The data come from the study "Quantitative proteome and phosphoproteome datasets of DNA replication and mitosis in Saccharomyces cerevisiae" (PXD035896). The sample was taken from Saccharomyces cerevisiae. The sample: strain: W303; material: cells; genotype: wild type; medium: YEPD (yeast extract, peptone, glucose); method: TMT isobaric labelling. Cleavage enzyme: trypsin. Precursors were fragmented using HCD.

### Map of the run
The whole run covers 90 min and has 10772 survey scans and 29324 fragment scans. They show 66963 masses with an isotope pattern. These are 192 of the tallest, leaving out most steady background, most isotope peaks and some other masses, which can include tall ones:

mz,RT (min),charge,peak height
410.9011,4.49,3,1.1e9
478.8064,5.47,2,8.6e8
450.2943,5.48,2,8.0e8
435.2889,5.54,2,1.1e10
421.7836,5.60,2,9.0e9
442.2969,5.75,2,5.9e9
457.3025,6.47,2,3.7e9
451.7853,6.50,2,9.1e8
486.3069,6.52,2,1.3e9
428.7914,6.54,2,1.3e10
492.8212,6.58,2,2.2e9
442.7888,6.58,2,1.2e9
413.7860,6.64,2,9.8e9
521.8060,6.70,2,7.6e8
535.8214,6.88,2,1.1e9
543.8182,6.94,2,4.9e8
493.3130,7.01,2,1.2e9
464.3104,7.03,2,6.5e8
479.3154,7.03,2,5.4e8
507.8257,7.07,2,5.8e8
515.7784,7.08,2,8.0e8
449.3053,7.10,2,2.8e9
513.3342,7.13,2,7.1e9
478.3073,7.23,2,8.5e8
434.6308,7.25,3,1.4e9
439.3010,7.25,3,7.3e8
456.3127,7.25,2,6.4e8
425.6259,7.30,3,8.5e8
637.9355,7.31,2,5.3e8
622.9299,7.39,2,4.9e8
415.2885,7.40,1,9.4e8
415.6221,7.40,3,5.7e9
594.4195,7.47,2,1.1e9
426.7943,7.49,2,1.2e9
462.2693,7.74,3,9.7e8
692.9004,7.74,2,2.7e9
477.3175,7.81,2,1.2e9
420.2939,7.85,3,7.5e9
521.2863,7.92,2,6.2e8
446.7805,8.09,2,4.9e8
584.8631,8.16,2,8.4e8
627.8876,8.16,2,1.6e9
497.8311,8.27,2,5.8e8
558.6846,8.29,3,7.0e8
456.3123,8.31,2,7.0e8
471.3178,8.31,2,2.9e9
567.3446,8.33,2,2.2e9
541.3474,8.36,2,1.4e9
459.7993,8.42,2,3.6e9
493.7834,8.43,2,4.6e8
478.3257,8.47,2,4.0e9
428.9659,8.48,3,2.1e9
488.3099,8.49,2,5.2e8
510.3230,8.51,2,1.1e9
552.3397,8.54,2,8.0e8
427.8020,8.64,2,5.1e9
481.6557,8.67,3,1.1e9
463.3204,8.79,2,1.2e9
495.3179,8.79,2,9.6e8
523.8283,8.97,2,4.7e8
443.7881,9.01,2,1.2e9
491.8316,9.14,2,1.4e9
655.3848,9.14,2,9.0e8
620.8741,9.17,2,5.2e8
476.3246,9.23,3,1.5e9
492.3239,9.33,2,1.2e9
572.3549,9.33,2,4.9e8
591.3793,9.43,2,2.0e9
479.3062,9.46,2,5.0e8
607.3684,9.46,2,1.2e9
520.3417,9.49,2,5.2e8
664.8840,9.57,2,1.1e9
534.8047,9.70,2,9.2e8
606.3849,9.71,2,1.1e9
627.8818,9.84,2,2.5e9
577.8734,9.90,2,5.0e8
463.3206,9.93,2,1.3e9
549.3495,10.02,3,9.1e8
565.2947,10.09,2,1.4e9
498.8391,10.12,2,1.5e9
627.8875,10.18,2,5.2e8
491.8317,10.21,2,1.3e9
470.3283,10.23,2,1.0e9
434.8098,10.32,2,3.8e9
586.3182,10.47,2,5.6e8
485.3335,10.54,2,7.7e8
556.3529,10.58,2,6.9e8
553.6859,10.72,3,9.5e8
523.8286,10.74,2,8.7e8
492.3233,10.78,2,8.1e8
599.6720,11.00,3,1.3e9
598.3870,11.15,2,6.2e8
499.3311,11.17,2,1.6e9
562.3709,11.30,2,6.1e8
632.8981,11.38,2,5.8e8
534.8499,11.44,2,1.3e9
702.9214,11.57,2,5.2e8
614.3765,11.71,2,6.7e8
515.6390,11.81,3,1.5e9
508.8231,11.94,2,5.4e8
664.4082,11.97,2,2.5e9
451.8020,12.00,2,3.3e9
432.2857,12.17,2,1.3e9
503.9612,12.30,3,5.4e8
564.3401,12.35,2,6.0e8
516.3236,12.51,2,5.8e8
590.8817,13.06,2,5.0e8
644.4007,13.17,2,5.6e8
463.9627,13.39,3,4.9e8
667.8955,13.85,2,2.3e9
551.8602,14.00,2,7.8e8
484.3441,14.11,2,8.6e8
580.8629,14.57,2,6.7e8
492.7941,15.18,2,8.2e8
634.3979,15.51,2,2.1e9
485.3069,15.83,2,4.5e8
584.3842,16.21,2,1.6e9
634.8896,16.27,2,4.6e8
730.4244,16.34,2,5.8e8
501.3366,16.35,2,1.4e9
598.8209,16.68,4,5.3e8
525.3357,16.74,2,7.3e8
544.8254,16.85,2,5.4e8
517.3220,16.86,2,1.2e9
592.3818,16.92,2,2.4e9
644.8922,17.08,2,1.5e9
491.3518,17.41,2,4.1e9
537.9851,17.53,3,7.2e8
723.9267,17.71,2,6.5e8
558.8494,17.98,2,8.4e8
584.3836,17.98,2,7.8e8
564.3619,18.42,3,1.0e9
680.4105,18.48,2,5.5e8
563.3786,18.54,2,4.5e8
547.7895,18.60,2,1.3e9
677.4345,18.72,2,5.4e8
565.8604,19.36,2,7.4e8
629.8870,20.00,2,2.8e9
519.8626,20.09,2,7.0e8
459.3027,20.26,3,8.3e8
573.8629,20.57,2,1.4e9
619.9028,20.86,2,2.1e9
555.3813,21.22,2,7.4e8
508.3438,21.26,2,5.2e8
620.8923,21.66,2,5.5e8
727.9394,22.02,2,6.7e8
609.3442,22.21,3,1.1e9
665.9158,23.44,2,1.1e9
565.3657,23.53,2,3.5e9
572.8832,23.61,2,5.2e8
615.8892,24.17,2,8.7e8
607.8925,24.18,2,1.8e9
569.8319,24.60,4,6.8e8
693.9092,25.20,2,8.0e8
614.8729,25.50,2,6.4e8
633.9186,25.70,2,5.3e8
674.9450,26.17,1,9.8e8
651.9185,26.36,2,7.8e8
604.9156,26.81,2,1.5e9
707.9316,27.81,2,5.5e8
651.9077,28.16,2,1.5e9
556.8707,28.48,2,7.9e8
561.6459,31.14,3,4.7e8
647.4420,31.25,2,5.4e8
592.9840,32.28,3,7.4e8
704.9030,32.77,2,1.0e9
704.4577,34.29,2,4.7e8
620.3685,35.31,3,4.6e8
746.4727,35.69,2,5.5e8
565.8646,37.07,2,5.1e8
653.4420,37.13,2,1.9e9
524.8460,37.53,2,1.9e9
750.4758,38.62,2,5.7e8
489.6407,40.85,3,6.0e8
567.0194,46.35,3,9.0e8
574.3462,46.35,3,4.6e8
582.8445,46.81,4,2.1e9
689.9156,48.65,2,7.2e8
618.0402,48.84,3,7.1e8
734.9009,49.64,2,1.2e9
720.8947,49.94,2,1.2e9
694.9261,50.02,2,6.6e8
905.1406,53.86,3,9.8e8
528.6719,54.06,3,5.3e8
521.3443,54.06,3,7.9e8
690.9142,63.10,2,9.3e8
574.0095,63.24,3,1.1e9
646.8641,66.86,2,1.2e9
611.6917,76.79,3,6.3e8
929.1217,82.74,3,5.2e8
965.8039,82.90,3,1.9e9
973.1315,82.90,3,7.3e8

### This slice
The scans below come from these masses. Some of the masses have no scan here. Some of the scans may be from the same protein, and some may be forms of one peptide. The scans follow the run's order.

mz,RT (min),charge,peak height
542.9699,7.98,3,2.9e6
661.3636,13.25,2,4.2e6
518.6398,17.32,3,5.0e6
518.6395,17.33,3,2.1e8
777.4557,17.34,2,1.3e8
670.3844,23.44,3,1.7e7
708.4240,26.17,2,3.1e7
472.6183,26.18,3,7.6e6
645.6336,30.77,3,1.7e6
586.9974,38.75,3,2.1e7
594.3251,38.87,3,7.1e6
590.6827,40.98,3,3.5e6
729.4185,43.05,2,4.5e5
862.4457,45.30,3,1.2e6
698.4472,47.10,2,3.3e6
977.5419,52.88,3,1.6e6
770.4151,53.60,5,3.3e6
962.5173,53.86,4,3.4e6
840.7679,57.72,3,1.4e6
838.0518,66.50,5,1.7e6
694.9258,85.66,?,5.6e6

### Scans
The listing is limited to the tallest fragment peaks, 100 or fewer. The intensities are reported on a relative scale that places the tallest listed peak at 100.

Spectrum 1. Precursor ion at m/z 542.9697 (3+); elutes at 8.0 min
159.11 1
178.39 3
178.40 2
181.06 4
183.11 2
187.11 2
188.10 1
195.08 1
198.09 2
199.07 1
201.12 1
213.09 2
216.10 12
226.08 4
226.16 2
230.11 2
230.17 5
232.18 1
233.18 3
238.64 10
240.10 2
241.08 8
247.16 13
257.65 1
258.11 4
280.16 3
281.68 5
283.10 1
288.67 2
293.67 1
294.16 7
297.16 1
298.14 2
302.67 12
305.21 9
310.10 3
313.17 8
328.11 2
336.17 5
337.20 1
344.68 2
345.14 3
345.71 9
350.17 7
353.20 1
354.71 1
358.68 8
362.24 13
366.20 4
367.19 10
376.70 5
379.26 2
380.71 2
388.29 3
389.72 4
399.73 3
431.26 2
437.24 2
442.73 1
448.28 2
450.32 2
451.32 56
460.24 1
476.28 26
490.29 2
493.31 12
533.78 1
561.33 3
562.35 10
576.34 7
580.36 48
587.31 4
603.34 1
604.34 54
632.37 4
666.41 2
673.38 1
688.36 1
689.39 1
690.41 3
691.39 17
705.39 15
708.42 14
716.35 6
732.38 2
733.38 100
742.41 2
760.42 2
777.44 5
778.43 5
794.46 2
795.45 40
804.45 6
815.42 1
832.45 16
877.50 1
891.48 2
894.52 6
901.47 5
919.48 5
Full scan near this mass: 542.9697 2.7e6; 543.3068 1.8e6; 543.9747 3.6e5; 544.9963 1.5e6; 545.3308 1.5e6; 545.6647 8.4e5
Assigned peaks:
451.32  y1 +K(+304.21)
226.16  y1²⁺
580.36  y2 +E
708.42  y3 +Q
354.71  y3²⁺
795.45  y4 +S
894.52  y5 +V
362.24  b1 +(+304.21)-G
476.28  b2 +N
604.34  b3 +Q
733.38  b4 +E
832.45  b5 +V
919.48  b6 +S
562.35  y2-H2O
281.68  y2-H2O²⁺
690.41  y3-H2O
691.39  y3-NH3
345.71  y3-H2O²⁺
777.44  y4-H2O
778.43  y4-NH3
389.72  y4-NH3²⁺
877.50  y5-NH3
587.31  b3-NH3
716.35  b4-NH3
815.42  b5-NH3
901.47  b6-H2O
448.28  a2
576.34  a3
705.39  a4
804.45  a5
891.48  a6
159.11  int VS-CO
187.11  int VS
188.10  int SQ-CO
198.09  int SQ-H2O
216.10  int SQ
230.11  int QE-CO
240.10  int QE-H2O
258.11  int QE
345.14  int SQE
305.21  intact tag
Candidate sequences:
  (+304.21)-GNQEVSQEK(+304.21) (99%)

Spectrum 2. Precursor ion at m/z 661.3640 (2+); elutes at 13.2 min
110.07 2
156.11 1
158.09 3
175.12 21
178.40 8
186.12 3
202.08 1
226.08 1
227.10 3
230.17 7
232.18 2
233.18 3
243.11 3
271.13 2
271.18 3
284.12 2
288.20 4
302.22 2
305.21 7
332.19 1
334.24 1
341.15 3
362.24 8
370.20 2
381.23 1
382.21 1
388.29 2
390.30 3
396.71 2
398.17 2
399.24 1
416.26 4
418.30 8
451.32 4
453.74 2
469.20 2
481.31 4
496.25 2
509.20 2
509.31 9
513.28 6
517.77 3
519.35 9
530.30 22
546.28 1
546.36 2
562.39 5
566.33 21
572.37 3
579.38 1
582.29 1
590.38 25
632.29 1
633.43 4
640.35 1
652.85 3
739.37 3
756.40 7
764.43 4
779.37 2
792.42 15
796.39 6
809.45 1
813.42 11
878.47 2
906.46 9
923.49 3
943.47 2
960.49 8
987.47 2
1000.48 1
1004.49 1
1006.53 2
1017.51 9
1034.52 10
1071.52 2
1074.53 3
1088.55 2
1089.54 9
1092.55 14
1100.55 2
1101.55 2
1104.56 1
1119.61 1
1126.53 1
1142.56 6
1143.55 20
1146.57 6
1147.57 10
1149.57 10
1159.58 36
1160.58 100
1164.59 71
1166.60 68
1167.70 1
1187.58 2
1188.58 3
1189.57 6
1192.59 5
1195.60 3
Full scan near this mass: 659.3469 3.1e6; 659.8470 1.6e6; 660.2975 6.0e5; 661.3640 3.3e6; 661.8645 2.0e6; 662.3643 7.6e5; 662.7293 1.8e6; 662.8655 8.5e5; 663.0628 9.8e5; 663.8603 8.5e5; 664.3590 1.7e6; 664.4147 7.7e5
Assigned peaks:
175.12  y1 +R
288.20  y2 +L
416.26  y3 +Q
530.30  y4 +N
756.40  y6 +PE
813.42  y7 +G
960.49  y8 +F
362.24  b1 +(+304.21)-G
509.31  b2 +F
566.33  b3 +G
792.42  b5 +PE
906.46  b6 +N
1034.52  b7 +Q
158.09  y1-NH3
271.18  y2-NH3
399.24  y3-NH3
513.28  y4-NH3
739.37  y6-NH3
796.39  y7-NH3
943.47  y8-NH3
334.24  a1
481.31  a2
764.43  a5
878.47  a6
1006.53  a7
652.85  precursor-NH3²⁺
284.12  int GPE
341.15  int PEN
398.17  int GPEN
469.20  int PENQ
582.29  int PENQL
305.21  intact tag
Candidate sequences:
  (+304.21)-GFGPENQLR (99%)

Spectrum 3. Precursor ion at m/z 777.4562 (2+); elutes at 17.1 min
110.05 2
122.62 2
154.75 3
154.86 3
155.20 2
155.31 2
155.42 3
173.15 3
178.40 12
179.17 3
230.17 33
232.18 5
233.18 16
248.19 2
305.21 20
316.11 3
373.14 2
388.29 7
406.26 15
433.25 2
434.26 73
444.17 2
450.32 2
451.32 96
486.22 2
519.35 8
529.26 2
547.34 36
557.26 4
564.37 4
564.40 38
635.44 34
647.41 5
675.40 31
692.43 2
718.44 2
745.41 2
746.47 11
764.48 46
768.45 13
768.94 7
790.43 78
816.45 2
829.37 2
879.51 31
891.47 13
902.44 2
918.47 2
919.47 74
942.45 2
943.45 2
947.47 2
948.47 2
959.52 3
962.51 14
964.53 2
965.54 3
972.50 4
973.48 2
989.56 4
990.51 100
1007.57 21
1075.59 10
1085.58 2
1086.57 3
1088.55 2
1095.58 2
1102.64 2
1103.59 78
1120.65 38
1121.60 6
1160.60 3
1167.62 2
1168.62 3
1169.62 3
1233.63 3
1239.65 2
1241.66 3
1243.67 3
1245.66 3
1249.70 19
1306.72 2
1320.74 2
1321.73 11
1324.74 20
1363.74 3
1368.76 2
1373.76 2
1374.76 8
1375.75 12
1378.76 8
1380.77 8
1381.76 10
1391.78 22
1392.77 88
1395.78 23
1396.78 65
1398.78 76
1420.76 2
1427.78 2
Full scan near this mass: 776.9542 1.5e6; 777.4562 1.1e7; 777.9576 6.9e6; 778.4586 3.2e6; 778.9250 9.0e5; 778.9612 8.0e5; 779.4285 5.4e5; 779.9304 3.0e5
Assigned peaks:
451.32  y1 +K(+304.21)
564.40  y2 +I
635.44  y3 +A
764.48  y4 +E
879.51  y5 +D
1007.57  y6 +Q
1120.65  y7 +L
434.26  b1 +(+304.21)-E
547.34  b2 +L
675.40  b3 +Q
790.43  b4 +D
919.47  b5 +E
990.51  b6 +A
1103.59  b7 +I
746.47  y4-H2O
989.56  y6-H2O
1102.64  y7-H2O
902.44  b5-NH3
972.50  b6-H2O
973.48  b6-NH3
1085.58  b7-H2O
1086.57  b7-NH3
406.26  a1
519.35  a2
647.41  a3
891.47  a5
962.51  a6
1075.59  a7
768.45  precursor-H2O²⁺
768.94  precursor-NH3²⁺
316.11  int DEA
373.14  int QDE
444.17  int QDEA
486.22  int LQDE
305.21  intact tag
Candidate sequences:
  (+304.21)-ELQDEAIK(+304.21) (99%)

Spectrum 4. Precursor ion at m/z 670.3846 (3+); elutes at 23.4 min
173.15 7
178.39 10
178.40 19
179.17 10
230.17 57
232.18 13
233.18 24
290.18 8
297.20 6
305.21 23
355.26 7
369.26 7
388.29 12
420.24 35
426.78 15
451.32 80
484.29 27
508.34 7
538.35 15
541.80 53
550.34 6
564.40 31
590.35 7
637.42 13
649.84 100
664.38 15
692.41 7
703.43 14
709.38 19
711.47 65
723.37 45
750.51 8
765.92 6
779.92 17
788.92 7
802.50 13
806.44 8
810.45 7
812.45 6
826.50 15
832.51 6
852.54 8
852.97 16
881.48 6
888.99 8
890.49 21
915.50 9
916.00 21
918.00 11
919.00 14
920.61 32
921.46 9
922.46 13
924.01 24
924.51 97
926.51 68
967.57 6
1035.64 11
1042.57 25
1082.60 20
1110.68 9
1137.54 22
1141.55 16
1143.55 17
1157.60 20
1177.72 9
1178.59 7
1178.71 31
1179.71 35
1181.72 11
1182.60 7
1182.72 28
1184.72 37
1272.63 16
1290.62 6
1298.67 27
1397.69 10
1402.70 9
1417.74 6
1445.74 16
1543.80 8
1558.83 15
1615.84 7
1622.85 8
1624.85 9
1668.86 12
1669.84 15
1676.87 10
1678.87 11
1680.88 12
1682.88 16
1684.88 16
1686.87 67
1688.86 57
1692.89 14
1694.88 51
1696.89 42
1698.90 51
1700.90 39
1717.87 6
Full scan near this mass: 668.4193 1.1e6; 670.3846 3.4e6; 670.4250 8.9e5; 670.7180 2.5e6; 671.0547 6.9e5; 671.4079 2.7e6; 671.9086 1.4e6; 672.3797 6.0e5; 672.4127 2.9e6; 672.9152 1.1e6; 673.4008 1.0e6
Assigned peaks:
451.32  y1 +K(+304.21)
564.40  y2 +L
711.47  y3 +F
826.50  y4 +D
1042.57  y6 +DT
1157.60  y7 +D
1272.63  y8 +D
369.26  b1²⁺ +(+304.21)-K(+304.21)
852.54  b2 +D
426.78  b2²⁺
967.57  b3 +D
484.29  b3²⁺
1082.60  b4 +D
541.80  b4²⁺
1298.67  b6 +TD
649.84  b6²⁺
1445.74  b7 +F
723.37  b7²⁺
1558.83  b8 +L
779.92  b8²⁺
1417.74  a7
664.38  precursor-H2O³⁺
305.21  intact tag
Candidate sequences:
  (+304.21)-K(+304.21)DDDTDFLK(+304.21) (99%)

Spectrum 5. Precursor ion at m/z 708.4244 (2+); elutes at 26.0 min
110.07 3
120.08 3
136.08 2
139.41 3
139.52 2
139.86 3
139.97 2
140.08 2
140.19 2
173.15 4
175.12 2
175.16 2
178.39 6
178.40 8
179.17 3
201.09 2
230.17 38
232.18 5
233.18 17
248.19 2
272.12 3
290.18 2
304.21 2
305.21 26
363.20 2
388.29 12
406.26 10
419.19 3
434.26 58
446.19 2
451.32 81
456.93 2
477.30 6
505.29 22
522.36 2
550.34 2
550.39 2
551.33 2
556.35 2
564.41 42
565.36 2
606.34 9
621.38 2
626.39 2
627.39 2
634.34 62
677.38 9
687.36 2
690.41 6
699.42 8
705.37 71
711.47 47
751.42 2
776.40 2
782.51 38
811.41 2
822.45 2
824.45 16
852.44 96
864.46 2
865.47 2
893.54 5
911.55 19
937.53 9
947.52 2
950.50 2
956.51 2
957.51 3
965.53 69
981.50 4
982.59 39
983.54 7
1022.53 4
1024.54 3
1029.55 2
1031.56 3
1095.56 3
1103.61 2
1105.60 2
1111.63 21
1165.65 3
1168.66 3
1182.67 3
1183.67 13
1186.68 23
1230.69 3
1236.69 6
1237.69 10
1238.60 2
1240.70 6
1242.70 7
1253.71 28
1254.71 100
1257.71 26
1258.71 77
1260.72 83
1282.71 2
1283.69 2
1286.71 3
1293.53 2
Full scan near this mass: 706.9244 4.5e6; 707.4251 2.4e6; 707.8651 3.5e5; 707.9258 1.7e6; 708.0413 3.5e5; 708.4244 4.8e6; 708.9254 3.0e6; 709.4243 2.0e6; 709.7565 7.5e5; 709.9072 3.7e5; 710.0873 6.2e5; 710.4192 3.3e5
Assigned peaks:
451.32  y1 +K(+304.21)
564.41  y2 +L
711.47  y3 +F
782.51  y4 +A
911.55  y5 +E
982.59  y6 +A
434.26  b1 +(+304.21)-E
505.29  b2 +A
634.34  b3 +E
705.37  b4 +A
852.44  b5 +F
965.53  b6 +L
893.54  y5-H2O
687.36  b4-H2O
947.52  b6-H2O
406.26  a1
477.30  a2
606.34  a3
677.38  a4
824.45  a5
937.53  a6
699.42  precursor-H2O²⁺
201.09  int AE
272.12  int AEA
419.19  int AEAF
120.08  F immonium
305.21  intact tag
Candidate sequences:
  (+304.21)-EAEAFLK(+304.21) (99%)

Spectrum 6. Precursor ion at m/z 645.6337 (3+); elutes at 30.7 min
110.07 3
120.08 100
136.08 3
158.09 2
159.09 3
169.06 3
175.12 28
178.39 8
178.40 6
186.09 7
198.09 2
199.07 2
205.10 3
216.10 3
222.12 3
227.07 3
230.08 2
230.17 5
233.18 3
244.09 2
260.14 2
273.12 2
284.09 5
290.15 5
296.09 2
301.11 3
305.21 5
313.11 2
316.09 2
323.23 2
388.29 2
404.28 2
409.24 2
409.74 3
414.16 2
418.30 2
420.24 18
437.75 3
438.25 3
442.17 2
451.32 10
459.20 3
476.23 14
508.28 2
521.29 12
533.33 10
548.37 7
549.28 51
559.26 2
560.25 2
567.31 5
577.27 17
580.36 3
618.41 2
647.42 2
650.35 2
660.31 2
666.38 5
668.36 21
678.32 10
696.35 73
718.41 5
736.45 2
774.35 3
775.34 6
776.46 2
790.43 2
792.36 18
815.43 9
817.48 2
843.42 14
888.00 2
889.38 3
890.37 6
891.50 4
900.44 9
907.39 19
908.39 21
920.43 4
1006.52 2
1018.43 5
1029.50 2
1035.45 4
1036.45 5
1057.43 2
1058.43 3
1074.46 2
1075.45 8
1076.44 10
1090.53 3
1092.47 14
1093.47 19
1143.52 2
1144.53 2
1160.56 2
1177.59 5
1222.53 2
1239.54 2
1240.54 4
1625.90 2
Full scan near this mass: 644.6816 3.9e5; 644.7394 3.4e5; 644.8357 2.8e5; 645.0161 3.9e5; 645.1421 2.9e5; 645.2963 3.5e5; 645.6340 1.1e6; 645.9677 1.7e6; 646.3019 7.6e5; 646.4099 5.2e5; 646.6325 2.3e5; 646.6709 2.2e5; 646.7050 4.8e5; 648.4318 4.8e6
Assigned peaks:
175.12  y1 +R
290.15  y2 +D
476.23  y3 +W
577.27  y4 +T
678.32  y5 +T
792.36  y6 +N
907.39  y7 +D
1035.45  y8 +Q
1092.47  y9 +G
1239.54  y10 +F
420.24  b1 +(+304.21)-D
549.28  b2 +E
696.35  b3 +F
843.42  b4 +F
900.44  b5 +G
1143.52  b7 +QD
158.09  y1-NH3
273.12  y2-NH3
459.20  y3-NH3
559.26  y4-H2O
560.25  y4-NH3
660.31  y5-H2O
774.35  y6-H2O
775.34  y6-NH3
889.38  y7-H2O
890.37  y7-NH3
1018.43  y8-NH3
1074.46  y9-H2O
1075.45  y9-NH3
1240.54  b8-NH3
521.29  a2
668.36  a3
815.43  a4
186.09  int GQ
198.09  int NT-H2O
205.10  int FG
216.10  int NT
230.08  int DN
244.09  int QD
301.11  int GQD
120.08  F immonium
159.09  W immonium
305.21  intact tag
908.39  y7 iso1
1036.45  y8 iso1
1076.44  y9-NH3 iso1
1144.53  b7 iso1
Candidate sequences:
  (+304.21)-DEFFGQDNTTWDR (99%)

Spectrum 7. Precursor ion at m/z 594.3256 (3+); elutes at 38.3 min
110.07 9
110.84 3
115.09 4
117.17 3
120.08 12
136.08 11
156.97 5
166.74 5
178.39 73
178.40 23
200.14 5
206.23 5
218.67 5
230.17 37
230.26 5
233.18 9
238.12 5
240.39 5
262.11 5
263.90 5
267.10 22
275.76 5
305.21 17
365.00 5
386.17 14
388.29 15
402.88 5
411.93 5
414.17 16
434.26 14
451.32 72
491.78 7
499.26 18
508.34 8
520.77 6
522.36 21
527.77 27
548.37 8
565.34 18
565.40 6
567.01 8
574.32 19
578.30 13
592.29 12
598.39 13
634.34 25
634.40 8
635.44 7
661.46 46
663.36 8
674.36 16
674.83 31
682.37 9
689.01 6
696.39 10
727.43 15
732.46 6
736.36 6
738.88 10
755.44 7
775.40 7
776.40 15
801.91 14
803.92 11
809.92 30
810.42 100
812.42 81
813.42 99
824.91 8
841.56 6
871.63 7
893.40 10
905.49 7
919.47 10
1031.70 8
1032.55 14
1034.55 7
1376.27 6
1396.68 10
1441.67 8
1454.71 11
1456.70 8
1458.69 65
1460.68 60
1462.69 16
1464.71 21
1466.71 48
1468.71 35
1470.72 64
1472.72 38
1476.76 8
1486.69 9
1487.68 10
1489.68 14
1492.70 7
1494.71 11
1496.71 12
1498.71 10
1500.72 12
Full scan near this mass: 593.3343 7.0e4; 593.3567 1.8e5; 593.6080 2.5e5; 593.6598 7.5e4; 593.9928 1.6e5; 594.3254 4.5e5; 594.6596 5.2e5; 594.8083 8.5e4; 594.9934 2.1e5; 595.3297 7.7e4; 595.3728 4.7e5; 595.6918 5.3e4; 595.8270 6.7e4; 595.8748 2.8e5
Assigned peaks:
451.32  y1 +K(+304.21)
598.39  y2 +F
727.43  y3 +E
1034.55  y6 +LGD(+21.98)
574.32  y7²⁺ +I
674.36  y9²⁺ +AE
434.26  b1 +(+304.21)-E
634.34  b3 +AE
120.08  F immonium
305.21  intact tag
Candidate sequences:
  (+304.21)-EAEILGDEFK(+304.21) plus a sodium ion in place of a proton (+21.982 Da), site not determined (40%)
  something unlisted (60%)

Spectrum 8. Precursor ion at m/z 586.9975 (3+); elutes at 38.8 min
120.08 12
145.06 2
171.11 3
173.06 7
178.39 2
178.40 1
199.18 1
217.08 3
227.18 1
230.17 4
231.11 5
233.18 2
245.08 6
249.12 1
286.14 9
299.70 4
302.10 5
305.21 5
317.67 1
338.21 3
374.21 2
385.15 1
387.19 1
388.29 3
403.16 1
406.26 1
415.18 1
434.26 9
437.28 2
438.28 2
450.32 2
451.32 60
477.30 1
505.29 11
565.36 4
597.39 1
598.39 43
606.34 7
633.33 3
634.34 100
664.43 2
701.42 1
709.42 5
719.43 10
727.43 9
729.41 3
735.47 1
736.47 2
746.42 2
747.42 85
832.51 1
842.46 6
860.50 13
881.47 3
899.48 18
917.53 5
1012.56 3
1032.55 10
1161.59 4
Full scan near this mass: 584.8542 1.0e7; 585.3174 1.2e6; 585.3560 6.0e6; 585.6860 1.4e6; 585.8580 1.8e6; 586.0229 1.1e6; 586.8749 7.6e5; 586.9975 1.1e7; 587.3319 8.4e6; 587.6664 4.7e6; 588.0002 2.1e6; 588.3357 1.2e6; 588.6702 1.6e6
Assigned peaks:
451.32  y1 +K(+304.21)
598.39  y2 +F
299.70  y2²⁺
727.43  y3 +E
842.46  y4 +D
899.48  y5 +G
1012.56  y6 +L
434.26  b1 +(+304.21)-E
505.29  b2 +A
634.34  b3 +E
747.42  b4 +I
860.50  b5 +L
917.53  b6 +G
1032.55  b7 +D
1161.59  b8 +E
709.42  y3-H2O
881.47  y5-H2O
729.41  b4-H2O
406.26  a1
477.30  a2
606.34  a3
719.43  a4
832.51  a5
145.06  int GD-CO
171.11  int LG
173.06  int GD
199.18  int IL-CO
217.08  int DE-CO
227.18  int IL
245.08  int DE
286.14  int LGD
302.10  int GDE
415.18  int LGDE
120.08  F immonium
305.21  intact tag
Candidate sequences:
  (+304.21)-EAEILGDEFK(+304.21) (99%)

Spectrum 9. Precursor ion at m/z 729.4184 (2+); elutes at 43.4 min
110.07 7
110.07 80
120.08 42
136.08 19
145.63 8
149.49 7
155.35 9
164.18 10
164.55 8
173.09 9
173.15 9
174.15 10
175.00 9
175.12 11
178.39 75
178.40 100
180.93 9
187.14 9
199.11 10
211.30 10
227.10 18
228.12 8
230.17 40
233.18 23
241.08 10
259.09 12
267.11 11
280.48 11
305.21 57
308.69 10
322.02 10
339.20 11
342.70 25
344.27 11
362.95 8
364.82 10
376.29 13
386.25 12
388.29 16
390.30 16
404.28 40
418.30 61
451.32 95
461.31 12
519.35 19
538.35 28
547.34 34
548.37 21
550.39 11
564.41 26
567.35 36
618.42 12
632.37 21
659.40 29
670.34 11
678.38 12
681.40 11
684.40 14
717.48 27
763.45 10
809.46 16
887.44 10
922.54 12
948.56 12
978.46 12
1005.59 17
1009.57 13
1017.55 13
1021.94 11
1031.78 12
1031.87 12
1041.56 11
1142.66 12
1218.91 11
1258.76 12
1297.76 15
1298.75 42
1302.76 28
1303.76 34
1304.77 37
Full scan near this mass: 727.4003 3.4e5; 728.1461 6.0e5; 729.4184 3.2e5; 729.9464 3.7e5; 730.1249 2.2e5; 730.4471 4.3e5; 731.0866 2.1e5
Assigned peaks: no assignments
Candidate sequences: no peptide assigned

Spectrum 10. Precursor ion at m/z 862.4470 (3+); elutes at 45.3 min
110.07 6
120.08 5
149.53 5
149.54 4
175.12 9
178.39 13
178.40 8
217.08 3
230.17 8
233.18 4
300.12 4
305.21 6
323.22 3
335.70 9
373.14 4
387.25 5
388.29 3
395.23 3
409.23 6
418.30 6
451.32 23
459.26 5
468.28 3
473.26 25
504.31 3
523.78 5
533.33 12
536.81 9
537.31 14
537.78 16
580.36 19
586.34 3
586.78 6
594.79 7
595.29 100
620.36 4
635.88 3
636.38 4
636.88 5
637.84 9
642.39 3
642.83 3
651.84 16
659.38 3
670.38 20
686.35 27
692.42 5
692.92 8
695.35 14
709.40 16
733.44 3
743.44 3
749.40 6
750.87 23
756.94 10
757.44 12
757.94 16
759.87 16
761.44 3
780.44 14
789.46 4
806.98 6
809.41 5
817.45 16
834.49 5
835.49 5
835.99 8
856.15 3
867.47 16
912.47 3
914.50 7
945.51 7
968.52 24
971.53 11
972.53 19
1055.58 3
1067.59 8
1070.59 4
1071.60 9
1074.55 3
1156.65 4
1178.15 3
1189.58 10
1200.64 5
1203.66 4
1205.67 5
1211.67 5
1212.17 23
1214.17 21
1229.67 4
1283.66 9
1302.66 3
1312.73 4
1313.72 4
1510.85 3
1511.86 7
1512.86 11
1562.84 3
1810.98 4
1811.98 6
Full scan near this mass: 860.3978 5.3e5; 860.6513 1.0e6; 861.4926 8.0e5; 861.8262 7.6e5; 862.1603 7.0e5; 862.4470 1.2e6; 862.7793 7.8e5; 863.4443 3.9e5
Assigned peaks:
451.32  y1 +K(+304.21)
580.36  y2 +E
709.40  y3 +E
780.44  y4 +A
867.47  y5 +S
968.52  y6 +T
1067.59  y7 +V
1283.66  y9 +SE
418.30  b1 +(+304.21)-L
533.33  b2 +D
670.38  b3 +H
335.70  b3²⁺
817.45  b4 +F
409.23  b4²⁺
945.51  b5 +Q
473.26  b5²⁺
1074.55  b6 +E
537.78  b6²⁺
1189.58  b7 +D
595.29  b7²⁺
1302.66  b8 +I
651.84  b8²⁺
695.35  b9²⁺ +S
759.87  b10²⁺ +E
809.41  b11²⁺ +V
586.78  b7-NH3²⁺
642.83  b8-H2O²⁺
686.35  b9-H2O²⁺
750.87  b10-H2O²⁺
642.39  a3
789.46  a4
217.08  int SE
373.14  int QED
110.07  H immonium
120.08  F immonium
305.21  intact tag
Candidate sequences:
  (+304.21)-LDHFQEDISEVTSAEEK(+304.21) (99%)

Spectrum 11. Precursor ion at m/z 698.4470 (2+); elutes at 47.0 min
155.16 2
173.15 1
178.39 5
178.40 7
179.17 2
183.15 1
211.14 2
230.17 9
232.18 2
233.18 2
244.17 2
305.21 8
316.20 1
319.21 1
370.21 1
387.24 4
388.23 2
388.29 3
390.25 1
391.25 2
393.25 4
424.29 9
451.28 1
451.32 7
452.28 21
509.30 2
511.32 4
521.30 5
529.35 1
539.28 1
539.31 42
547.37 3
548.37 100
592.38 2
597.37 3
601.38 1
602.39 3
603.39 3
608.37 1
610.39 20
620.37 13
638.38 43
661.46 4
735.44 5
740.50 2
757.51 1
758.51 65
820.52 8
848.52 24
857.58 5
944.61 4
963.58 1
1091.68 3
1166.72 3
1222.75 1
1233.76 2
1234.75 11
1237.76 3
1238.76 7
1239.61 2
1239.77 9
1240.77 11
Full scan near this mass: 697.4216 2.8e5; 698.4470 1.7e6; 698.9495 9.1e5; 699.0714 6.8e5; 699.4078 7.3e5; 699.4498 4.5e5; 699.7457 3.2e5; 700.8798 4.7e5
Assigned peaks:
451.32  y1 +K(+304.21)
548.37  y2 +P
661.46  y3 +L
758.51  y4 +P
857.58  y5 +V
944.61  y6 +S
452.28  b1 +(+304.21)-F
539.31  b2 +S
638.38  b3 +V
735.44  b4 +P
848.52  b5 +L
740.50  y4-H2O
521.30  b2-H2O
620.37  b3-H2O
424.29  a1
511.32  a2
610.39  a3
820.52  a5
183.15  int PL-CO
211.14  int PL
305.21  intact tag
Candidate sequences:
  (+304.21)-FSVPLPK(+304.21) (99%)

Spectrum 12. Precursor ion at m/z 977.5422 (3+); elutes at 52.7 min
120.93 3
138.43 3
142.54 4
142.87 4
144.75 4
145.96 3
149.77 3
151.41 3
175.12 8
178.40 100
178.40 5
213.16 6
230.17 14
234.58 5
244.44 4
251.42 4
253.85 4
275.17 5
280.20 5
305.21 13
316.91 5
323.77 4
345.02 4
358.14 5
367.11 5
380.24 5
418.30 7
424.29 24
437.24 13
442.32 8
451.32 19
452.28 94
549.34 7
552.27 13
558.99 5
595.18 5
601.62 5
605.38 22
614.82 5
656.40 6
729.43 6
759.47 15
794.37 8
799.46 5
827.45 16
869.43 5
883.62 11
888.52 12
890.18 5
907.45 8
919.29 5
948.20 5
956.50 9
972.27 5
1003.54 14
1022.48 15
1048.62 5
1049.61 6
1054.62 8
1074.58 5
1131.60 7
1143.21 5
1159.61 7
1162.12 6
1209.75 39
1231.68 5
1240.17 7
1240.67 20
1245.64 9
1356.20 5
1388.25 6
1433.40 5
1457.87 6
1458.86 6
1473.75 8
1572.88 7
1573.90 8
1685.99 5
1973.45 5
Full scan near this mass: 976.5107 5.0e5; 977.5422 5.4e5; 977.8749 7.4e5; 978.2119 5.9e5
Assigned peaks:
451.32  y1 +K(+304.21)
883.62  y2 +K(+304.21)
442.32  y2²⁺
1209.75  y5 +PND
605.38  y5²⁺
1457.87  y7 +FT
729.43  y7²⁺
1572.88  y8 +D
1685.99  y9 +I
1240.17  y16²⁺
452.28  b1 +(+304.21)-F
549.34  b2 +P
759.47  b4 +PL
888.52  b5 +E
1003.54  b6 +D
1131.60  b7 +Q
1245.64  b8 +N
1473.75  b10 +ID
424.29  a1
358.14  int DQN
437.24  int PPLE
552.27  int PPLED
305.21  intact tag
1458.86  y7 iso1
Candidate sequences:
  (+304.21)-FPPLEDQNIDFTPNDK(+304.21)K(+304.21) (99%)

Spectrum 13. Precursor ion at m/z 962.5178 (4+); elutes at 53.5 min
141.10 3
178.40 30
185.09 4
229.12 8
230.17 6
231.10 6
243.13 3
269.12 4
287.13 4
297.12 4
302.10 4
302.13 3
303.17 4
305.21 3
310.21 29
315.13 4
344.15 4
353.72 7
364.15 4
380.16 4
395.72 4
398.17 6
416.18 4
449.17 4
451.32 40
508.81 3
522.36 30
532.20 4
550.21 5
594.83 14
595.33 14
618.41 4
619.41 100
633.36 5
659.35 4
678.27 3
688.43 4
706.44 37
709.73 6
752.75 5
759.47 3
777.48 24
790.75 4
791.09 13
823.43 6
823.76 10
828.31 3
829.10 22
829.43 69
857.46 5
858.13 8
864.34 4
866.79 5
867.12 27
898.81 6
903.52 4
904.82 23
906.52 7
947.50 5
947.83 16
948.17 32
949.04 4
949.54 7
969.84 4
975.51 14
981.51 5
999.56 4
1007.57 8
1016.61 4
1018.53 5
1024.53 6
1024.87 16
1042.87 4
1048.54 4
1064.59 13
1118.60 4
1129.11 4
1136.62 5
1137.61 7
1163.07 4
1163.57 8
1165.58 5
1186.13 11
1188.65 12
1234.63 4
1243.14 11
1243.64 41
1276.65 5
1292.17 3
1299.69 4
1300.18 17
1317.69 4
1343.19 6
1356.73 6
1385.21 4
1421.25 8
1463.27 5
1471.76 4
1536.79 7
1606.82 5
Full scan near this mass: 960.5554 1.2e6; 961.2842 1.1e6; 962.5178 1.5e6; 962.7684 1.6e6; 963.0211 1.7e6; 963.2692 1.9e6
Assigned peaks:
451.32  y1 +K(+304.21)
522.36  y2 +A
619.41  y3 +P
310.21  y3²⁺
706.44  y4 +S
353.72  y4²⁺
777.48  y5 +A
906.52  y6 +E
1007.57  y7 +T
1136.62  y8 +E
395.72  b4²⁺
903.52  b5 +I
1016.61  b6 +L
508.81  b6²⁺
1188.65  b8 +GD
594.83  b8²⁺
1317.69  b9 +E
659.35  b9²⁺
949.04  b11²⁺ +FK(+304.21)
999.56  b12²⁺ +T
709.73  b13³⁺ +E
790.75  b15³⁺ +QD
1243.14  b16²⁺ +D
829.10  b16³⁺
1299.69  b17²⁺ +I
866.79  b17³⁺
947.50  b19³⁺ +LE
688.43  y4-H2O
759.47  y5-H2O
1118.60  y8-H2O
1234.63  b16-NH3²⁺
185.09  int SP
229.12  int DI
231.10  int TE
243.13  int EI
302.10  int GDE
302.13  int TEA
344.15  int DDI
449.17  int GDEF
305.21  intact tag
595.33  b8²⁺ iso1
947.83  b19³⁺ iso1
948.17  b19³⁺ iso2
949.54  b11²⁺ iso1
Candidate sequences:
  (+304.21)-REAEILGDEFK(+304.21)TEQDDILETEASPAK(+304.21) (99%)

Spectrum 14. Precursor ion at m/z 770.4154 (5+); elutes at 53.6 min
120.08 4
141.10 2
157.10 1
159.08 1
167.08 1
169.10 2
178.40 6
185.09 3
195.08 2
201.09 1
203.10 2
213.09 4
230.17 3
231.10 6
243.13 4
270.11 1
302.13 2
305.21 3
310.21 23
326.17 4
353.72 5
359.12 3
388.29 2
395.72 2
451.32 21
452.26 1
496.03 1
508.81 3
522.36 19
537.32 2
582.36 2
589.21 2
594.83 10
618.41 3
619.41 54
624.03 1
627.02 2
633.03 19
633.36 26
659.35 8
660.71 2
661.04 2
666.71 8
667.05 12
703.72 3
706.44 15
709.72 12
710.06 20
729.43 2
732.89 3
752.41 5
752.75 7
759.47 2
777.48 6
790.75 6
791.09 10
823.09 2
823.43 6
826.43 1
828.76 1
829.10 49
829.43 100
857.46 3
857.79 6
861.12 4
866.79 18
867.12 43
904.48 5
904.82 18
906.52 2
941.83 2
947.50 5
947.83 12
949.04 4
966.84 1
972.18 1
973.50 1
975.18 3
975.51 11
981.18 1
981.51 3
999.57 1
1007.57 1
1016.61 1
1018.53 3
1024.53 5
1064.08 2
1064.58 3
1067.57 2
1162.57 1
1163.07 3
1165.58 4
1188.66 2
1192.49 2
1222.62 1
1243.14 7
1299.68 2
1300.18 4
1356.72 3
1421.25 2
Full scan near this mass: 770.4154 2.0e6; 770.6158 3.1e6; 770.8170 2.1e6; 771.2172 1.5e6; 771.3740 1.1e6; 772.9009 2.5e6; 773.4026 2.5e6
Assigned peaks:
451.32  y1 +K(+304.21)
522.36  y2 +A
619.41  y3 +P
310.21  y3²⁺
706.44  y4 +S
353.72  y4²⁺
777.48  y5 +A
906.52  y6 +E
1007.57  y7 +T
395.72  b4²⁺
452.26  b5²⁺ +I
1016.61  b6 +L
508.81  b6²⁺
537.32  b7²⁺ +G
1188.66  b8 +D
594.83  b8²⁺
659.35  b9²⁺ +E
732.89  b10²⁺ +F
949.04  b11²⁺ +K(+304.21)
633.03  b11³⁺
999.57  b12²⁺ +T
666.71  b12³⁺
1064.08  b13²⁺ +E
709.72  b13³⁺
752.41  b14³⁺ +Q
790.75  b15³⁺ +D
1243.14  b16²⁺ +D
829.10  b16³⁺
1299.68  b17²⁺ +I
866.79  b17³⁺
904.48  b18³⁺ +L
947.50  b19³⁺ +E
981.18  b20³⁺ +T
759.47  y5-H2O
141.10  int PA-CO
157.10  int SP-CO
159.08  int AS
167.08  int SP-H2O
169.10  int PA
185.09  int SP
201.09  int EA
203.10  int TE-CO
213.09  int TE-H2O
231.10  int TE
243.13  int EI
302.13  int TEA
359.12  int QDD
120.08  F immonium
305.21  intact tag
633.36  b11³⁺ iso1
667.05  b12³⁺ iso1
710.06  b13³⁺ iso1
752.75  b14³⁺ iso1
791.09  b15³⁺ iso1
829.43  b16³⁺ iso1
867.12  b17³⁺ iso1
904.82  b18³⁺ iso1
947.83  b19³⁺ iso1
981.51  b20³⁺ iso1
1064.58  b13²⁺ iso1
1300.18  b17²⁺ iso1
Candidate sequences:
  (+304.21)-REAEILGDEFK(+304.21)TEQDDILETEASPAK(+304.21) selected as M+1 (99%)

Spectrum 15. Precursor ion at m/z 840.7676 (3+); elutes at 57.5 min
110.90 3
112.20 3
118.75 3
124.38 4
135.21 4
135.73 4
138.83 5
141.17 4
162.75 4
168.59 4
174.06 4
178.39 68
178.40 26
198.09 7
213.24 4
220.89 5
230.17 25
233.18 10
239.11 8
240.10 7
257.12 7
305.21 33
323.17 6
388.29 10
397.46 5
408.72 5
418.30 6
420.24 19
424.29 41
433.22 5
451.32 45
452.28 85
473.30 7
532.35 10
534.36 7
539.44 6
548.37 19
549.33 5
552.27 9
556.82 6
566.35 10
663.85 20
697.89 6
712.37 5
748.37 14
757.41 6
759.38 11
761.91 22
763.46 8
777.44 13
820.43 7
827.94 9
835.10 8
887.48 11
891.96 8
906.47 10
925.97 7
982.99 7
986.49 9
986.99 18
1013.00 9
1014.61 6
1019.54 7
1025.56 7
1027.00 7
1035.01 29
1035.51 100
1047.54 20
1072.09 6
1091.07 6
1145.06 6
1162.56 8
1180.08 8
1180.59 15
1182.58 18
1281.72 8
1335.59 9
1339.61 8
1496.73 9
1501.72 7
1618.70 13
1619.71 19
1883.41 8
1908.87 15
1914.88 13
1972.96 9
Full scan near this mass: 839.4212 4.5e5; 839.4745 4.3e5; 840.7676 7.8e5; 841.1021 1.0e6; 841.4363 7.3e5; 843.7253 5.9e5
Against scan 12, this peptide measures about 410.32 Da lighter. Recurring here: scan 12's b1, b2 and y1. Shifted by that mass, divided by the ion's charge: that scan's y8 to 1162.56 (y7 here), y16²⁺ to 1035.01 (y15²⁺ here).
Assigned peaks:
451.32  y1 +K(+304.21)
566.35  y2 +D
777.44  y4 +PN
1025.56  y6 +FT
1162.56  y7 +D(+21.98)
759.38  y10²⁺ +QNI
986.49  y14²⁺
1035.01  y15²⁺ +P
452.28  b1 +(+304.21)-F
549.33  b2 +P
424.29  a1
835.10  precursor-NH3³⁺
552.27  int PPLED
305.21  intact tag
986.99  y14²⁺ iso1
Candidate sequences:
  (+304.21)-FPPLEDQNIDFTPNDK(+304.21) plus a sodium ion in place of a proton (+21.982 Da), site not determined (90%)

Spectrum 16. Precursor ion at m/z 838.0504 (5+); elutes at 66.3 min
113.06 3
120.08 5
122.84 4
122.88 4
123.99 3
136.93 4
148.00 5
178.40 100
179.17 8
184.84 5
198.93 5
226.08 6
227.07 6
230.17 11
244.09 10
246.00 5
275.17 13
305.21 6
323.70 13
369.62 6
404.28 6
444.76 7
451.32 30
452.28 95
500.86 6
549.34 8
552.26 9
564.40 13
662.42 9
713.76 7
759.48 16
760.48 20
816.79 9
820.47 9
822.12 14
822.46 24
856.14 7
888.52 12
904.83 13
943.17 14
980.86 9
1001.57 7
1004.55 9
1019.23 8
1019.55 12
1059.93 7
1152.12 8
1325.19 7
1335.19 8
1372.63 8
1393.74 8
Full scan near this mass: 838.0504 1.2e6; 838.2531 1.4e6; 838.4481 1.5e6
Assigned peaks:
451.32  y1 +K(+304.21)
564.40  y2 +L
452.28  b1 +(+304.21)-F
549.34  b2 +P
759.48  b4 +PL
888.52  b5 +E
552.26  int PPLED
120.08  F immonium
305.21  intact tag
760.48  b4 iso1
Candidate sequences:
  (+304.21)-FPPLEDQNIDFTPNDK(+304.21)K(+304.21)DDDTDFLK(+304.21) selected as M+2 (80%)
  something unlisted (20%)

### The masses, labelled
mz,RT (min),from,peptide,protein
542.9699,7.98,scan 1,(+304.21)-GNQEVSQEK(+304.21),TIM12
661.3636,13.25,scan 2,(+304.21)-GFGPENQLR,TIM12
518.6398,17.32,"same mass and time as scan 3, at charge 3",(+304.21)-ELQDEAIK(+304.21),CLC1
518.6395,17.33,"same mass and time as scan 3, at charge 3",(+304.21)-ELQDEAIK(+304.21),CLC1
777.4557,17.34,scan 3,(+304.21)-ELQDEAIK(+304.21),CLC1
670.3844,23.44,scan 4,(+304.21)-K(+304.21)DDDTDFLK(+304.21),CLC1
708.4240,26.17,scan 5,(+304.21)-EAEAFLK(+304.21),CLC1
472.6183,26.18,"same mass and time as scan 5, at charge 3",(+304.21)-EAEAFLK(+304.21),CLC1
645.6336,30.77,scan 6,(+304.21)-DEFFGQDNTTWDR,CLC1
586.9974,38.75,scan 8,(+304.21)-EAEILGDEFK(+304.21),CLC1
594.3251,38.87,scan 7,(+304.21)-EAEILGDEFK(+304.21) with a sodium ion in place of a proton (+21.982 Da) (unlocalised) (only a guess),"CLC1, if the peptide is right"
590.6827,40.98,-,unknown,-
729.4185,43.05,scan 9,unknown,-
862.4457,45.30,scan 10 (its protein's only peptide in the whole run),(+304.21)-LDHFQEDISEVTSAEEK(+304.21),CUS1 (rests on one peptide)
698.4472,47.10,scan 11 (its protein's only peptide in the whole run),(+304.21)-FSVPLPK(+304.21),NSA2 (rests on one peptide)
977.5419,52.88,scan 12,(+304.21)-FPPLEDQNIDFTPNDK(+304.21)K(+304.21),CLC1
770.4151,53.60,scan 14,(+304.21)-REAEILGDEFK(+304.21)TEQDDILETEASPAK(+304.21) selected as M+1,CLC1
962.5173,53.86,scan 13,(+304.21)-REAEILGDEFK(+304.21)TEQDDILETEASPAK(+304.21),CLC1
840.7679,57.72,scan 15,(+304.21)-FPPLEDQNIDFTPNDK(+304.21) with a sodium ion in place of a proton (+21.982 Da) (unlocalised),CLC1
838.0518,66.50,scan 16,(+304.21)-FPPLEDQNIDFTPNDK(+304.21)K(+304.21)DDDTDFLK(+304.21) selected as M+2 (uncertain),"CLC1, if the peptide is right"
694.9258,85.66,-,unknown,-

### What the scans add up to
- Scans 1 and 2: 2 peptides of Mitochondrial import inner membrane translocase subunit TIM12 (TIM12, P32830). These scans cover residues 10-18 and 85-93 of its 109 residues.
- Scans 3, 4, 5, 6, 8, 12, 13, 14 and 15: 8 peptides of Clathrin light chain (CLC1, P17891). These scans cover residues 5-55, 145-152, 175-181 and 184-196 of its 233 residues. Scans 7 and 16 may belong here too.